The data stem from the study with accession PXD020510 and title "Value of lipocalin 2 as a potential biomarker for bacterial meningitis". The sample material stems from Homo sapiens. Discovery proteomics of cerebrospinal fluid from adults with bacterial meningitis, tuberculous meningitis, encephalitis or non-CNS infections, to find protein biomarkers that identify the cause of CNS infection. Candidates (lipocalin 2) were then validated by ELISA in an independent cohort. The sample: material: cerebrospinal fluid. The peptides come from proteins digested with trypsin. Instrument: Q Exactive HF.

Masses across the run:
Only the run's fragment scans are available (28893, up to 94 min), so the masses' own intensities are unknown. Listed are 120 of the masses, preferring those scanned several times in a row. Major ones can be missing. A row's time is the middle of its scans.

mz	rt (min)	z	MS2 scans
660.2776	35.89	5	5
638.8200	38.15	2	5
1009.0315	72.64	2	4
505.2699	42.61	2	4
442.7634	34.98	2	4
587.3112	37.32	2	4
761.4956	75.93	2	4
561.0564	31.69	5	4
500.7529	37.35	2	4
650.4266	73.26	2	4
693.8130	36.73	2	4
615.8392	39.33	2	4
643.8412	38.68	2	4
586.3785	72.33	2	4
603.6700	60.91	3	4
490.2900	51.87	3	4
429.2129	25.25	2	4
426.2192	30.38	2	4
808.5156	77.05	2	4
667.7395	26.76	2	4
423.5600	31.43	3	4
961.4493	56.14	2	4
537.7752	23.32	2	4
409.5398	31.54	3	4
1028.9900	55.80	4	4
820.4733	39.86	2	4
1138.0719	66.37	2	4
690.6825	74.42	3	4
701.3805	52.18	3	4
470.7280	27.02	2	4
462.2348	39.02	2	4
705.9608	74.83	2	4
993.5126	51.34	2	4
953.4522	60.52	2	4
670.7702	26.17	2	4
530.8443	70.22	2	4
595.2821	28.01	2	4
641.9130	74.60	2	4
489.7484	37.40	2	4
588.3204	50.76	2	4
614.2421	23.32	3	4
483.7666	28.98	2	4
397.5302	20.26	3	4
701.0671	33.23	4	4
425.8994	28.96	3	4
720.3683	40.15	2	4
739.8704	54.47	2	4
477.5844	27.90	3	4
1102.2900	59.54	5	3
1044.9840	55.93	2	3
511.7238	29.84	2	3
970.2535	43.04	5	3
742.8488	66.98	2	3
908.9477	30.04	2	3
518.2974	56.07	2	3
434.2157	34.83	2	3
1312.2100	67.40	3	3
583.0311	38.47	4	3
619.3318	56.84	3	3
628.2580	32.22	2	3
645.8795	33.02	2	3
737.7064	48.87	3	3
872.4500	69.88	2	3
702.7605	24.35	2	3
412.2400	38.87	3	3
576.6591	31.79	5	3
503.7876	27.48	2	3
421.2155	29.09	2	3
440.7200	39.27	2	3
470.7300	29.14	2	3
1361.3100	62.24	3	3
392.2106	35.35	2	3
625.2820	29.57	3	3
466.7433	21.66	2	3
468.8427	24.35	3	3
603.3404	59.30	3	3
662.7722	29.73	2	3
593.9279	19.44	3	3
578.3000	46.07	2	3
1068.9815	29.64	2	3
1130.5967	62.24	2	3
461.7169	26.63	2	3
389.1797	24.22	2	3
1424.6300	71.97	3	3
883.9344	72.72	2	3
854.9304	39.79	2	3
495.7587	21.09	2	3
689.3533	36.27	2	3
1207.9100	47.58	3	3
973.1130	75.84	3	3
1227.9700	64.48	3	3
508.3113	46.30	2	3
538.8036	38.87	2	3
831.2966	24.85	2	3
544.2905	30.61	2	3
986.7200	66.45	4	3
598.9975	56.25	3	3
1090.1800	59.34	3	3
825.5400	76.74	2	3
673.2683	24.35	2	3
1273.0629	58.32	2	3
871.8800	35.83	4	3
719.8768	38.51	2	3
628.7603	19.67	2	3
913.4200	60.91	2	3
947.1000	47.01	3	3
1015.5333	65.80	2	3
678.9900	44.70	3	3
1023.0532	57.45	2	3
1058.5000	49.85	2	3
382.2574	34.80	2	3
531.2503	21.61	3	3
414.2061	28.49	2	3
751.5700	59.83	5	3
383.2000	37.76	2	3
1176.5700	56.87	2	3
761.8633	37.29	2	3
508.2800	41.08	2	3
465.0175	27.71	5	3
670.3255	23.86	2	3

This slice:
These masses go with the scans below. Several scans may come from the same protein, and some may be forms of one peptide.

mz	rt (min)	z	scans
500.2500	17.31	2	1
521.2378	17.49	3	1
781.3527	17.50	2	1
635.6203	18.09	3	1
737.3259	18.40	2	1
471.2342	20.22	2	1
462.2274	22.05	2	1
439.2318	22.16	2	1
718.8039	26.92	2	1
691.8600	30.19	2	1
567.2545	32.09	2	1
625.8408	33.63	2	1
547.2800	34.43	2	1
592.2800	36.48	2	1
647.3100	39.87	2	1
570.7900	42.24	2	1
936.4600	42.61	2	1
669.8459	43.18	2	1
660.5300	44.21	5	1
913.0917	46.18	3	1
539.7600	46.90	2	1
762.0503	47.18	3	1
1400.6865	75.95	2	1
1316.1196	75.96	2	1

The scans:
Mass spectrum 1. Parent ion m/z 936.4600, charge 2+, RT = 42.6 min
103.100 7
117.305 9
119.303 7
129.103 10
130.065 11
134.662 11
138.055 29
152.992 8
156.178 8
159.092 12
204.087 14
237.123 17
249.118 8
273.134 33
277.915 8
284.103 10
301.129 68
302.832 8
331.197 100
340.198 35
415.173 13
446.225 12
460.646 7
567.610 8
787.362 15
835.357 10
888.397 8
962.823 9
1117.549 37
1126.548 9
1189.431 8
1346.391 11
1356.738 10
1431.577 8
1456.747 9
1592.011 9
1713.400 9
Peak labels: 129.103: y1-H2O, 159.092: imm W, 273.134: a2, 284.103: b2-NH3, 301.129: b2, 331.197: y3, 340.198: PNK internal, 415.173: b3, 446.225: y4, 1117.549: y10, 1456.747: y13
Top candidate: NWNPNKPFDQALDPSK via the M+1 peak (90%)

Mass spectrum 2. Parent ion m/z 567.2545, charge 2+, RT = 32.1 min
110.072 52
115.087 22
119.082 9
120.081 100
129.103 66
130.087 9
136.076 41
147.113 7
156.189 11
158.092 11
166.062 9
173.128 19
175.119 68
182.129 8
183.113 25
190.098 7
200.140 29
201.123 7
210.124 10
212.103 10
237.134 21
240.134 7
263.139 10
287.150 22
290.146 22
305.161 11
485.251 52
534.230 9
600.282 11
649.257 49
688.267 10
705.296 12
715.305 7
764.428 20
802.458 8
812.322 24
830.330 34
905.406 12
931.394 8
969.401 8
Peak labels: 120.081: imm F, 136.076: imm Y, 158.092: y1-NH3, 175.119: y1, 287.150: b2-NH3, 305.161: y2-NH3, 485.251: y3, 534.230: b4, 600.282: y4, 649.257: b5, 715.305: y5, 812.322: b6, 830.330: y6, 969.401: y7-NH3
Top candidate: FRDDDYFR (99%)

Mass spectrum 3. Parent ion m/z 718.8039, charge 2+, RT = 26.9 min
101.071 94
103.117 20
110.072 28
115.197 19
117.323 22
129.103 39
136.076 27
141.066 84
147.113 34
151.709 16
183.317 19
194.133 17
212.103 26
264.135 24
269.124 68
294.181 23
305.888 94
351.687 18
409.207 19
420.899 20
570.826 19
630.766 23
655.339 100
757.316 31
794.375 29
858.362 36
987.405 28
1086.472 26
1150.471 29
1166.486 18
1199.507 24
Peak labels: 101.071: imm Q, 129.103: y1-H2O, 136.076: imm Y, 141.066: b2-H2O, 147.113: y1, 269.124: b3-H2O, 294.181: y2, 409.207: y3, 630.766: y10-H2O++, 757.316: y6, 858.362: y7, 987.405: y8, 1086.472: y9-CH4SO, 1150.471: y9
Top candidate: GTQYETNSM[Oxidation]DFK (99%)

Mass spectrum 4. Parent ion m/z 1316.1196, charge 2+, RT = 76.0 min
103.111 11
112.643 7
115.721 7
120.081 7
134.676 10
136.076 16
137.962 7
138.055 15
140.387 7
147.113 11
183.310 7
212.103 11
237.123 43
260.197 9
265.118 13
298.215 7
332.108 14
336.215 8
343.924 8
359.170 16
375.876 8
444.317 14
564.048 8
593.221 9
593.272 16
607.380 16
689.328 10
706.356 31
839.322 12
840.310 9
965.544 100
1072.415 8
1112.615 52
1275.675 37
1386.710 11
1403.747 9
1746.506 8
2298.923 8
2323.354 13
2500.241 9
Peak labels: 120.081: imm F, 136.076: imm Y, 147.113: y1, 212.103: PN internal, 237.123: a2, 260.197: y2, 265.118: b2, 298.215: ALL internal, 332.108: SED internal, 359.170: FPN internal, 444.317: y4, 593.272: PNFYA internal, 607.380: y5, 706.356: PNFYAL internal, 839.322: b7-H2O, 840.310: b7-NH3, 965.544: y8, 1112.615: y9, 1275.675: y10, 1386.710: y11-NH3
Top candidate: TYSEDNFEELQYFPNFYALLK (90%)

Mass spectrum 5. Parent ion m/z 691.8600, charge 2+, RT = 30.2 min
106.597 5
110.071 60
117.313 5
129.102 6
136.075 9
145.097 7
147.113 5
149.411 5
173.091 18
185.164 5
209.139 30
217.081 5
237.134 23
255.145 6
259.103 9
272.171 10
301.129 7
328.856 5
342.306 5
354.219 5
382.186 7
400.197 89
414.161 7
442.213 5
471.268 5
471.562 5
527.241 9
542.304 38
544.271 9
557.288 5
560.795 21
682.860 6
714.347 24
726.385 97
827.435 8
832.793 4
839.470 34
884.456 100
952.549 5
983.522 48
Peak labels: 110.071: imm H, 136.075: imm Y, 209.139: HV-CO internal, 237.134: HV internal, 255.145: y2-NH3, 272.171: y2, 301.129: YH internal, 382.186: b3-H2O, 400.197: b3, 471.268: y4, 542.304: y5, 560.795: y11++, 682.860: precursor-H2O++, 714.347: y7, 726.385: b7, 827.435: y8, 884.456: y9, 983.522: y10
Top candidate: VYHVGLGDAAQPR (99%)

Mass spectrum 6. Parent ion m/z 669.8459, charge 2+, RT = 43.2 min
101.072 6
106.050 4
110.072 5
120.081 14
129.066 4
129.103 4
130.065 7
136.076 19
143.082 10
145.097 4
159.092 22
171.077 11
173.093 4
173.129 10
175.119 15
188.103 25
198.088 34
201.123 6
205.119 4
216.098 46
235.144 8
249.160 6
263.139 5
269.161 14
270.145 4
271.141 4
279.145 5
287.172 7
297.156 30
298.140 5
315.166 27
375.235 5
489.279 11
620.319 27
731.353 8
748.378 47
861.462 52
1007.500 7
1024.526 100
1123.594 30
Peak labels: 101.072: imm Q, 136.076: imm Y, 173.129: TV-CO internal, 175.119: y1, 188.103: a2, 198.088: b2-H2O, 201.123: TV internal, 216.098: b2, 235.144: VY-CO internal, 263.139: VY internal, 287.172: a3, 297.156: b3-H2O, 298.140: b3-NH3, 315.166: b3, 375.235: y3, 489.279: y4, 620.319: y5, 731.353: y6-NH3, 748.378: y6, 861.462: y7, 1007.500: y8-NH3, 1024.526: y8, 1123.594: y9
Top candidate: NTVYLQMNSLR (99%)

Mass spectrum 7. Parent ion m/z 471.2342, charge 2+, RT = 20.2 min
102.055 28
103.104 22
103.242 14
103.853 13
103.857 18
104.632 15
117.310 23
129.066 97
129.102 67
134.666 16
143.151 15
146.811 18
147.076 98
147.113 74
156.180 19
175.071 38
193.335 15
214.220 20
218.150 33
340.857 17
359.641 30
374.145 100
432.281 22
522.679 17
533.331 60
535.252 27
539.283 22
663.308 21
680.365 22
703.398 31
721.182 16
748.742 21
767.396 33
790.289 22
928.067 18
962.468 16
Peak labels: 129.102: y1-H2O, 147.076: a2, 147.113: y1, 175.071: b2, 218.150: y2, 432.281: y4, 533.331: y5, 680.365: y6, 703.398: y7-CH4SO, 767.396: y7
Top candidate: SSSM[Oxidation]TTLAK (99%)

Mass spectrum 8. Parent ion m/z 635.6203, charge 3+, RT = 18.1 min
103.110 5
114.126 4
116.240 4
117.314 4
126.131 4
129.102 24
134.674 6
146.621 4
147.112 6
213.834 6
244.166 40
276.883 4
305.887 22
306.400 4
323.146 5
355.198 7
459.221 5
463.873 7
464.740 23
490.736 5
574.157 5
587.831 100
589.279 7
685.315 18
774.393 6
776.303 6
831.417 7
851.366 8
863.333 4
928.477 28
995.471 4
Peak labels: 129.102: y1-H2O, 147.112: y1, 244.166: y2, 355.198: y3-H2O, 464.740: y9++, 589.279: y5, 774.393: y7, 776.303: b7, 831.417: y8, 863.333: b8, 928.477: y9
Top candidate: DSTKDDNSNPGGKTDEPK (90%)

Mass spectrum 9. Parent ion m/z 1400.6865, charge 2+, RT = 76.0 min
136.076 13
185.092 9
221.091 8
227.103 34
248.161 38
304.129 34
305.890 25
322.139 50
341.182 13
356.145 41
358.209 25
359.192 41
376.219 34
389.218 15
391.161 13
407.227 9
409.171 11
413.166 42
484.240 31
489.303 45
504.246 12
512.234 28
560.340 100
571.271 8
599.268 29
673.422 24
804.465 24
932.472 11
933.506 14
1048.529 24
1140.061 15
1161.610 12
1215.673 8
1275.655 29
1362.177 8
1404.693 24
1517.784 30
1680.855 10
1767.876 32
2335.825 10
Peak labels: 136.076: imm Y, 185.092: SP internal, 221.091: b2, 227.103: PE internal, 248.161: y2, 304.129: b3-H2O, 322.139: b3, 356.145: PEE internal, 358.209: y3-H2O, 359.192: y3-NH3, 376.219: y3, 413.166: PEEG internal, 489.303: y4, 504.246: b5-H2O, 512.234: PEEGV internal, 560.340: y5, 599.268: PEEGVS internal, 673.422: y6, 804.465: y7, 933.506: y8, 1048.529: y9, 1140.061: y20++, 1161.610: y10, 1275.655: y11, 1404.693: y12, 1517.784: y13, 1680.855: y14, 1767.876: y15
Top candidate: YGTISPEEGVSYLENLDEMIALQTK (95%)

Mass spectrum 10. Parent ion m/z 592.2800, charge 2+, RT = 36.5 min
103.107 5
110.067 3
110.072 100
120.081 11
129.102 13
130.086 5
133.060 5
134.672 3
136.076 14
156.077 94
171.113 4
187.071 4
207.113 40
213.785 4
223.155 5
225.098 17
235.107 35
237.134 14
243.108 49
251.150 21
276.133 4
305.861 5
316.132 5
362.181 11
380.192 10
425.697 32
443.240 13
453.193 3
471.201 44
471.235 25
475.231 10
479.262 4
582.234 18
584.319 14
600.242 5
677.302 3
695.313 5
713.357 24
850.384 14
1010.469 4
Peak labels: 110.072: imm H, 120.081: imm F, 156.077: y1, 207.113: a2, 223.155: HL-CO internal, 225.098: y2-H2O, 235.107: b2, 237.134: VH internal, 243.108: y2, 251.150: HL internal, 316.132: PMS internal, 362.181: HLE-H2O internal, 380.192: HLE internal, 425.697: y7++, 443.240: a4, 453.193: y4-H2O, 471.201: y4, 471.235: b4, 475.231: y8++, 479.262: VHLE internal, 582.234: y5-H2O, 584.319: b5, 600.242: y5, 695.313: y6-H2O, 713.357: b6, 850.384: y7, 1010.469: b9-H2O
Top candidate: SFVHLEPMSH (99%)

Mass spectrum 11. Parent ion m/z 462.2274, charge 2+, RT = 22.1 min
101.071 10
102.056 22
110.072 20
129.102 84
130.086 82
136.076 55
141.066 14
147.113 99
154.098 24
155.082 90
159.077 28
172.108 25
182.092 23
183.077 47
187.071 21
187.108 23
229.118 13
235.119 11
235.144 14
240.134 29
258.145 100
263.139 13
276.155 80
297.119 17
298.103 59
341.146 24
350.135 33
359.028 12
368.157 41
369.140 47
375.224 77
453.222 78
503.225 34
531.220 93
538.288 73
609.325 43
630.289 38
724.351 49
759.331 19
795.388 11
Peak labels: 101.071: a1, 102.056: imm E, 129.102: y1-H2O, 130.086: y1-NH3, 136.076: imm Y, 147.113: y1, 159.077: AD-CO internal, 172.108: a2, 182.092: b2-H2O, 183.077: b2-NH3, 187.071: AD internal, 229.118: VE internal, 235.144: YV-CO internal, 258.145: y2-H2O, 263.139: YV internal, 276.155: y2, 297.119: b3-H2O, 298.103: b3-NH3, 350.135: DAY internal, 368.157: b4-H2O, 369.140: b4-NH3, 375.224: y3, 453.222: precursor-H2O++, 531.220: b5-H2O, 538.288: y4, 609.325: y5, 630.289: b6-H2O, 724.351: y6, 759.331: b7-H2O, 795.388: y7
Top candidate: QADAYVEK (99%)

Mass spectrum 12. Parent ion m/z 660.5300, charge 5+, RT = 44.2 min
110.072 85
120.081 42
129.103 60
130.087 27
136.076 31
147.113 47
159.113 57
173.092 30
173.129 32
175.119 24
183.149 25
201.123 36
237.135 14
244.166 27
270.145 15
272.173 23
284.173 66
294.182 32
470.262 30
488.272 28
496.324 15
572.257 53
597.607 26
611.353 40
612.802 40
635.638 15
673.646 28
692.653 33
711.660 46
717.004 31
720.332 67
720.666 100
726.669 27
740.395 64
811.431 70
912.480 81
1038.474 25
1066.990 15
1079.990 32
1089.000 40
Peak labels: 110.072: imm H, 120.081: imm F, 129.103: y1-H2O, 130.087: y1-NH3, 147.113: y1, 173.092: TA internal, 237.135: VH internal, 284.173: y2, 496.324: y4, 572.257: b10++, 597.607: b16+++, 611.353: y5, 673.646: b18+++, 692.653: b19+++, 740.395: y6, 811.431: y7, 912.480: y8, 1038.474: b19++, 1079.990: b20-H2O++, 1089.000: b20++
Top candidate: SGLDHKFQDDPDGLHQLDGTPLTAEDIVHK (90%)

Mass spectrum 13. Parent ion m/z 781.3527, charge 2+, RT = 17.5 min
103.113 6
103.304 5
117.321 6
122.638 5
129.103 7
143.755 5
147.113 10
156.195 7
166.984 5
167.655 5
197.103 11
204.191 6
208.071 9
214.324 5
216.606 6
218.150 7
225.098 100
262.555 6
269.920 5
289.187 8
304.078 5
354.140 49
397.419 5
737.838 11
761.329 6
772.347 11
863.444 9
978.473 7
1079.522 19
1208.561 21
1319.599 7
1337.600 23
Peak labels: 129.103: y1-H2O, 147.113: y1, 197.103: a2, 218.150: y2, 225.098: b2, 289.187: y3, 354.140: b3, 737.838: y13++, 772.347: precursor-H2O++, 863.444: y8, 978.473: y9, 1079.522: y10, 1208.561: y11, 1319.599: y12-H2O, 1337.600: y12
Top candidate: SHEETDSTKEEAAK (99%)

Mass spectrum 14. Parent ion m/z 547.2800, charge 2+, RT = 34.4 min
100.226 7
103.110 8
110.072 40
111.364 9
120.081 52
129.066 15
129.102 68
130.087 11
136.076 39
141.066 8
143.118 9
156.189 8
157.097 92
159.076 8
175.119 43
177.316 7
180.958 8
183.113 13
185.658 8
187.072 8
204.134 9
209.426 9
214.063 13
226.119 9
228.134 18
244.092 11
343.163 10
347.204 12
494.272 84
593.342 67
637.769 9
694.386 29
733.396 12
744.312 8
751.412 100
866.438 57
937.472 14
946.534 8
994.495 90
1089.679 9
Peak labels: 120.081: imm F, 129.066: GA internal, 129.102: a2, 141.066: GT-H2O internal, 157.097: b2, 159.076: GT internal, 175.119: y1, 187.072: AD internal, 228.134: b3, 244.092: GAD internal, 343.163: b4, 347.204: y3, 494.272: y4, 593.342: y5, 694.386: y6, 733.396: y7-H2O, 751.412: y7, 866.438: y8, 937.472: y9, 994.495: y10
Top candidate: VGADGTVFATR (99%)

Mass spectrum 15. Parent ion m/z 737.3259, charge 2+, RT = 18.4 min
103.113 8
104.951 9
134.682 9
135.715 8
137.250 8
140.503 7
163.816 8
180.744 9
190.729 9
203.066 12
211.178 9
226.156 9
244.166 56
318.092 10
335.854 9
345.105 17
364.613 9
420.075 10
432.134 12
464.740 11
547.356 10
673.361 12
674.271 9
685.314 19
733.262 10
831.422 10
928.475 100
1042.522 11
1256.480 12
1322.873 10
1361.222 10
Relative to scan 8, the neutral mass is about 431.20 Da lighter. The peaks in common include that scan's y2, y8, y9 and y9++. Shifted by that mass: that scan's b7 to 345.105 (b3 here), b8 to 432.134 (b4 here).
Peak labels: 203.066: a2, 226.156: y2-H2O, 244.166: y2, 345.105: b3, 432.134: b4, 464.740: y9++, 831.422: y8, 928.475: y9, 1042.522: y10
Top candidate: DDNSNPGGKTDEPK (90%)

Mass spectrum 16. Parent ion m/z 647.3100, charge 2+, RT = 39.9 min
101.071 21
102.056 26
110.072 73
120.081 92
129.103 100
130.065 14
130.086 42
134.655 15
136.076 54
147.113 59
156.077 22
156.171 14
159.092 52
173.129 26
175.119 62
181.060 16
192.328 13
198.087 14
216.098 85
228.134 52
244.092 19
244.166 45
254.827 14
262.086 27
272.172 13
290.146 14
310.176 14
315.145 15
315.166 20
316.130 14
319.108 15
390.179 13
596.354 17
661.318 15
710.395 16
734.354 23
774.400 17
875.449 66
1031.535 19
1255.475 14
Peak labels: 102.056: imm E, 175.119: y1, 198.087: b2-CH4SO, 262.086: b2, 319.108: b3, 661.318: y5, 774.400: y6, 875.449: y7, 1031.535: y9
Top candidate: M[Oxidation]NGVTLDLEER via the M+1 peak (99%)

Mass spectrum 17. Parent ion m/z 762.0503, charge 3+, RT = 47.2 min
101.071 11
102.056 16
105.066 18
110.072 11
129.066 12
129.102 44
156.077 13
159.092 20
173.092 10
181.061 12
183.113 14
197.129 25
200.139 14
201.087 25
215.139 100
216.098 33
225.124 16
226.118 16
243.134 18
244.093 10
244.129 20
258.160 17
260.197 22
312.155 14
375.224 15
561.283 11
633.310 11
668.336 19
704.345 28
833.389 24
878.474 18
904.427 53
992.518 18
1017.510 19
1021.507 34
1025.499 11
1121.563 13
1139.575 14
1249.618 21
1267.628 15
Peak labels: 101.071: imm Q, 102.056: a1, 173.092: AE-CO internal, 201.087: AE internal, 215.139: a2, 216.098: NE-CO internal, 225.124: b2-H2O, 243.134: b2, 244.093: NE internal, 244.129: DK internal, 260.197: y2, 312.155: b3-H2O, 375.224: y3, 561.283: b10-H2O++, 633.310: y5, 668.336: b6-H2O, 704.345: y6, 833.389: y7, 878.474: b8-H2O, 904.427: y8, 992.518: b9-H2O, 1017.510: y9, 1021.507: y18++, 1121.563: b10-H2O, 1139.575: b10, 1249.618: b11-H2O, 1267.628: b11
Top candidate: ELSAERPLNEQIAEAEEDKI (90%)

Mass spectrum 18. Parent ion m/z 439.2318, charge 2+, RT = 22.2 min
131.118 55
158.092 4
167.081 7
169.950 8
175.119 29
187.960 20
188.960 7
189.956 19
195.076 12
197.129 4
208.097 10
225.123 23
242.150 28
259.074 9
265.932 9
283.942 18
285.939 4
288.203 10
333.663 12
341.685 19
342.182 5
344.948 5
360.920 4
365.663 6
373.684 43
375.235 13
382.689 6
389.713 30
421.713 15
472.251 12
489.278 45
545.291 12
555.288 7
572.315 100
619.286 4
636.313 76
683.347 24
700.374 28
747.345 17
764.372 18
Relative to scan 6, the neutral mass is about 461.23 Da lighter. Recurring here: that scan's y1, y3 and y4.
Peak labels: 158.092: y1-NH3, 175.119: y1, 225.123: b2-NH3, 242.150: b2, 288.203: y2, 373.684: y6-H2O++, 375.235: y3, 382.689: y6++, 472.251: y4-NH3, 489.278: y4, 572.315: y5-CH4SO, 619.286: y5-NH3, 636.313: y5, 700.374: y6-CH4SO, 747.345: y6-NH3, 764.372: y6
Top candidate: LQM[Oxidation]NSLR (99%)

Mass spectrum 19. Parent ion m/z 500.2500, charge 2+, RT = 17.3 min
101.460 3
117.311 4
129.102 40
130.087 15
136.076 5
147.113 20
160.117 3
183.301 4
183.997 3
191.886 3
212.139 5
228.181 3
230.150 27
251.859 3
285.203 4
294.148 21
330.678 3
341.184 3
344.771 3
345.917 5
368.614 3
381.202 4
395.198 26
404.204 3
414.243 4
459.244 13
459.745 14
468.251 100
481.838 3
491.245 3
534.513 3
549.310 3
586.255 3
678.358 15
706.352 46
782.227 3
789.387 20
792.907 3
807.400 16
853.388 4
Peak labels: 129.102: y1-H2O, 130.087: y1-NH3, 136.076: imm Y, 147.113: y1, 230.150: y2-CH4SO, 285.203: b2, 294.148: y2, 414.243: b3, 468.251: precursor-CH4SO++, 491.245: precursor-H2O++, 586.255: y4, 678.358: a5, 706.352: b5, 789.387: b6-CH4SO, 853.388: b6
Top candidate: RKEYEM[Oxidation]K (95%)

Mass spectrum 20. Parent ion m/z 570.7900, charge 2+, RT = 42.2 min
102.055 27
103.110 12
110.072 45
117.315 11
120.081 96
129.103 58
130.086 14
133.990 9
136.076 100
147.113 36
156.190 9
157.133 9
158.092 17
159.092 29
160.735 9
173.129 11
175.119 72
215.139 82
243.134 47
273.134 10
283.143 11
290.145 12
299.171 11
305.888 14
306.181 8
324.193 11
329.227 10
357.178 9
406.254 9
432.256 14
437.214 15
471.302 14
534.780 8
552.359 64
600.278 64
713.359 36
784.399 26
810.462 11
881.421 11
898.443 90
Peak labels: 102.055: imm E, 120.081: imm F, 136.076: imm Y, 158.092: y1-NH3, 175.119: y1, 215.139: a2, 243.134: b2, 290.145: y2, 299.171: NAL internal, 357.178: b3, 437.214: y3, 600.278: y4, 713.359: y5, 784.399: y6, 881.421: y7-NH3, 898.443: y7
Top candidate: LENALYFDR (99%)

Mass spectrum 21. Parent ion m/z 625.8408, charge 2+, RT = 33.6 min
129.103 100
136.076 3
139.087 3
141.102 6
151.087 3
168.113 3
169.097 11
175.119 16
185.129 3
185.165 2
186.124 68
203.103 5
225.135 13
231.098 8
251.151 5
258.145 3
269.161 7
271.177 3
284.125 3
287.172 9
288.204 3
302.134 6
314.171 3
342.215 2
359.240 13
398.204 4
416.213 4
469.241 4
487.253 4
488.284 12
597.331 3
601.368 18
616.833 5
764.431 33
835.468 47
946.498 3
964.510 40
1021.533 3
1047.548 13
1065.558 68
Peak labels: 136.076: imm Y, 168.113: b2-H2O, 169.097: b2-NH3, 175.119: y1, 185.129: AI internal, 186.124: b2, 203.103: TE-CO internal, 231.098: TE internal, 269.161: b3-H2O, 271.177: y2-NH3, 284.125: TEA-H2O internal, 287.172: b3, 288.204: y2, 302.134: TEA internal, 314.171: LEA internal, 342.215: y3-NH3, 359.240: y3, 398.204: b4-H2O, 416.213: b4, 469.241: b5-H2O, 487.253: b5, 488.284: y4, 597.331: y10++, 601.368: y5, 616.833: precursor-H2O++, 764.431: y6, 835.468: y7, 946.498: y8-H2O, 964.510: y8, 1047.548: y9-H2O, 1065.558: y9
Top candidate: GKTEAYLEAIR (99%)

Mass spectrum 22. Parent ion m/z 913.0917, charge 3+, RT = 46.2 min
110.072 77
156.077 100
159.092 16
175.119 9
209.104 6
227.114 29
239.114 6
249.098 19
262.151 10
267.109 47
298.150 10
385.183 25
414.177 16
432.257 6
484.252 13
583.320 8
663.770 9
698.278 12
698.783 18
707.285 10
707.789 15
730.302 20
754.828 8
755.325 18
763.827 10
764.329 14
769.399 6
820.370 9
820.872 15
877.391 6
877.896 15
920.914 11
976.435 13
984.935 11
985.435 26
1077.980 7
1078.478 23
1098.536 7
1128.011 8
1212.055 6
Peak labels: 110.072: imm H, 175.119: y1, 262.151: y2, 385.183: y6++
Top candidate: TRMAESTGPEPAQLHDSASFTQMSR via the M+2 peak (30%)

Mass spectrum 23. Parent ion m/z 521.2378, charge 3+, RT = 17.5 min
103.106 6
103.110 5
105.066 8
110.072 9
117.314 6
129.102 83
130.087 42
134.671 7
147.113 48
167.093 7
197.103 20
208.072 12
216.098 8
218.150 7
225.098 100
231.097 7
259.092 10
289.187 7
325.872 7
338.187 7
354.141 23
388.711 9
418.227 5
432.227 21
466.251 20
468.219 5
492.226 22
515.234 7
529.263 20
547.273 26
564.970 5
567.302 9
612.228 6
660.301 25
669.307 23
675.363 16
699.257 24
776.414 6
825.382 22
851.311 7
Same neutral mass as scan 13, at another charge and at about the same time. Recurring here: scan 13's b2, b3, y1, y2 and y3.
Peak labels: 110.072: imm H, 129.102: y1-H2O, 130.087: y1-NH3, 147.113: y1, 197.103: a2, 218.150: y2, 225.098: b2, 231.097: ET internal, 259.092: EE internal, 289.187: y3, 338.187: y6++, 354.141: b3, 388.711: y7++, 418.227: y4, 432.227: y8++, 492.226: y13+++, 515.234: precursor-H2O+++, 529.263: y5-H2O, 547.273: y5, 660.301: y12-H2O++, 669.307: y12++, 675.363: y6, 699.257: b6, 776.414: y7
Top candidate: SHEETDSTKEEAAK (99%)

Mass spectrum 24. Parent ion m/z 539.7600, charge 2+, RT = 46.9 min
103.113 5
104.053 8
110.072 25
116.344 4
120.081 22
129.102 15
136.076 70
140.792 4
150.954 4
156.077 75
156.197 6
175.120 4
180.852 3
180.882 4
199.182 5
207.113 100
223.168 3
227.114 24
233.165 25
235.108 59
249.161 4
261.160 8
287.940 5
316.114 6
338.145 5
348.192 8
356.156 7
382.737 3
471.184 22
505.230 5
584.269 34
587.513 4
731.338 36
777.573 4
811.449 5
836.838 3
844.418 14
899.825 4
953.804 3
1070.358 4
Peak labels: 110.072: imm H, 120.081: imm F, 136.076: imm Y, 156.077: y1, 207.113: a2, 227.114: y2, 233.165: IF-CO internal, 235.108: b2, 261.160: IF internal, 316.114: DEA internal, 338.145: y3-H2O, 348.192: b3, 356.156: y3, 471.184: y4, 505.230: FIDE internal, 584.269: y5, 731.338: y6, 844.418: y7
Top candidate: AYIFIDEAH (99%)

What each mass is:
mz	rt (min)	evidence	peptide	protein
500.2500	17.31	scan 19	RKEYEM[Oxidation]K	A2M (or a close relative)
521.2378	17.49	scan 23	SHEETDSTKEEAAK	SCG3
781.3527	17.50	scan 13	SHEETDSTKEEAAK	SCG3
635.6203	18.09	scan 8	DSTKDDNSNPGGKTDEPK	SCG3
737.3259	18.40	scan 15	DDNSNPGGKTDEPK	SCG3
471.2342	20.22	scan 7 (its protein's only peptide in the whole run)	SSSM[Oxidation]TTLAK	KIAA1549L (rests on one peptide)
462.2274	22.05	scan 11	QADAYVEK	SCG3
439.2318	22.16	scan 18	LQM[Oxidation]NSLR	Immunoglobulin alpha-2 heavy chain (P0DOX2) (or a close relative)
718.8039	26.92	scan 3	GTQYETNSM[Oxidation]DFK	CDH4
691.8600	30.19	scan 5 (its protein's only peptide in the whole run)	VYHVGLGDAAQPR	SULF2 (rests on one peptide)
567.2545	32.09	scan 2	FRDDDYFR	SPOCK1 (or a close relative)
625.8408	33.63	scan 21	GKTEAYLEAIR	SCG3
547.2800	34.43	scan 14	VGADGTVFATR	CDH4
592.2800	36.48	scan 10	SFVHLEPMSH	A2M
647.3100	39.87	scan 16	M[Oxidation]NGVTLDLEER via the M+1 peak	CNTNAP2
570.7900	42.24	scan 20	LENALYFDR	GLDN
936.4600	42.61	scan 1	NWNPNKPFDQALDPSK via the M+1 peak	SPOCK1
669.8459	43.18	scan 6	NTVYLQMNSLR	Immunoglobulin alpha-2 heavy chain (P0DOX2)
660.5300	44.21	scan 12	SGLDHKFQDDPDGLHQLDGTPLTAEDIVHK	SCG3
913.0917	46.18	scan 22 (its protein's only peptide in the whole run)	TRMAESTGPEPAQLHDSASFTQMSR via the M+2 peak (only a guess)	KIAA1549L, if the peptide is right (rests on one peptide)
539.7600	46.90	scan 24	AYIFIDEAH	A2M
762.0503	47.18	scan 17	ELSAERPLNEQIAEAEEDKI	SCG3
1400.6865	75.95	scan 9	YGTISPEEGVSYLENLDEMIALQTK	SCG3
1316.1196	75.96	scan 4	TYSEDNFEELQYFPNFYALLK	SCG3

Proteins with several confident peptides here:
- Scans 1 and 2: 2 peptides of Testican-1 (SPOCK1, Q08629). These scans cover residues 60-83 of its 439 residues. 1 of the peptides could also come from a close relative.
- Scans 3 and 14: 2 peptides of Cadherin-4 (CDH4, P55283). These scans cover residues 67-89 of its 916 residues.
- Scans 4, 8, 9, 11, 12, 13, 15, 17, 21 and 23: 9 peptides of Secretogranin-3 (SCG3, Q8WXD2). These scans cover residues 35-54, 125-154, 265-285, 316-340, 362-375, 385-413 and 443-450 of its 468 residues.
- Scans 6 and 18: 2 peptides of Immunoglobulin alpha-2 heavy chain (P0DOX2). These scans cover residues 76-86 of its 455 residues. 1 of the peptides could also come from a close relative.
- Scans 10, 19 and 24: 3 peptides of Alpha-2-macroglobulin (A2M, P01023). These scans cover residues 313-319, 457-466 and 1054-1062 of its 1474 residues. 1 of the peptides could also come from a close relative.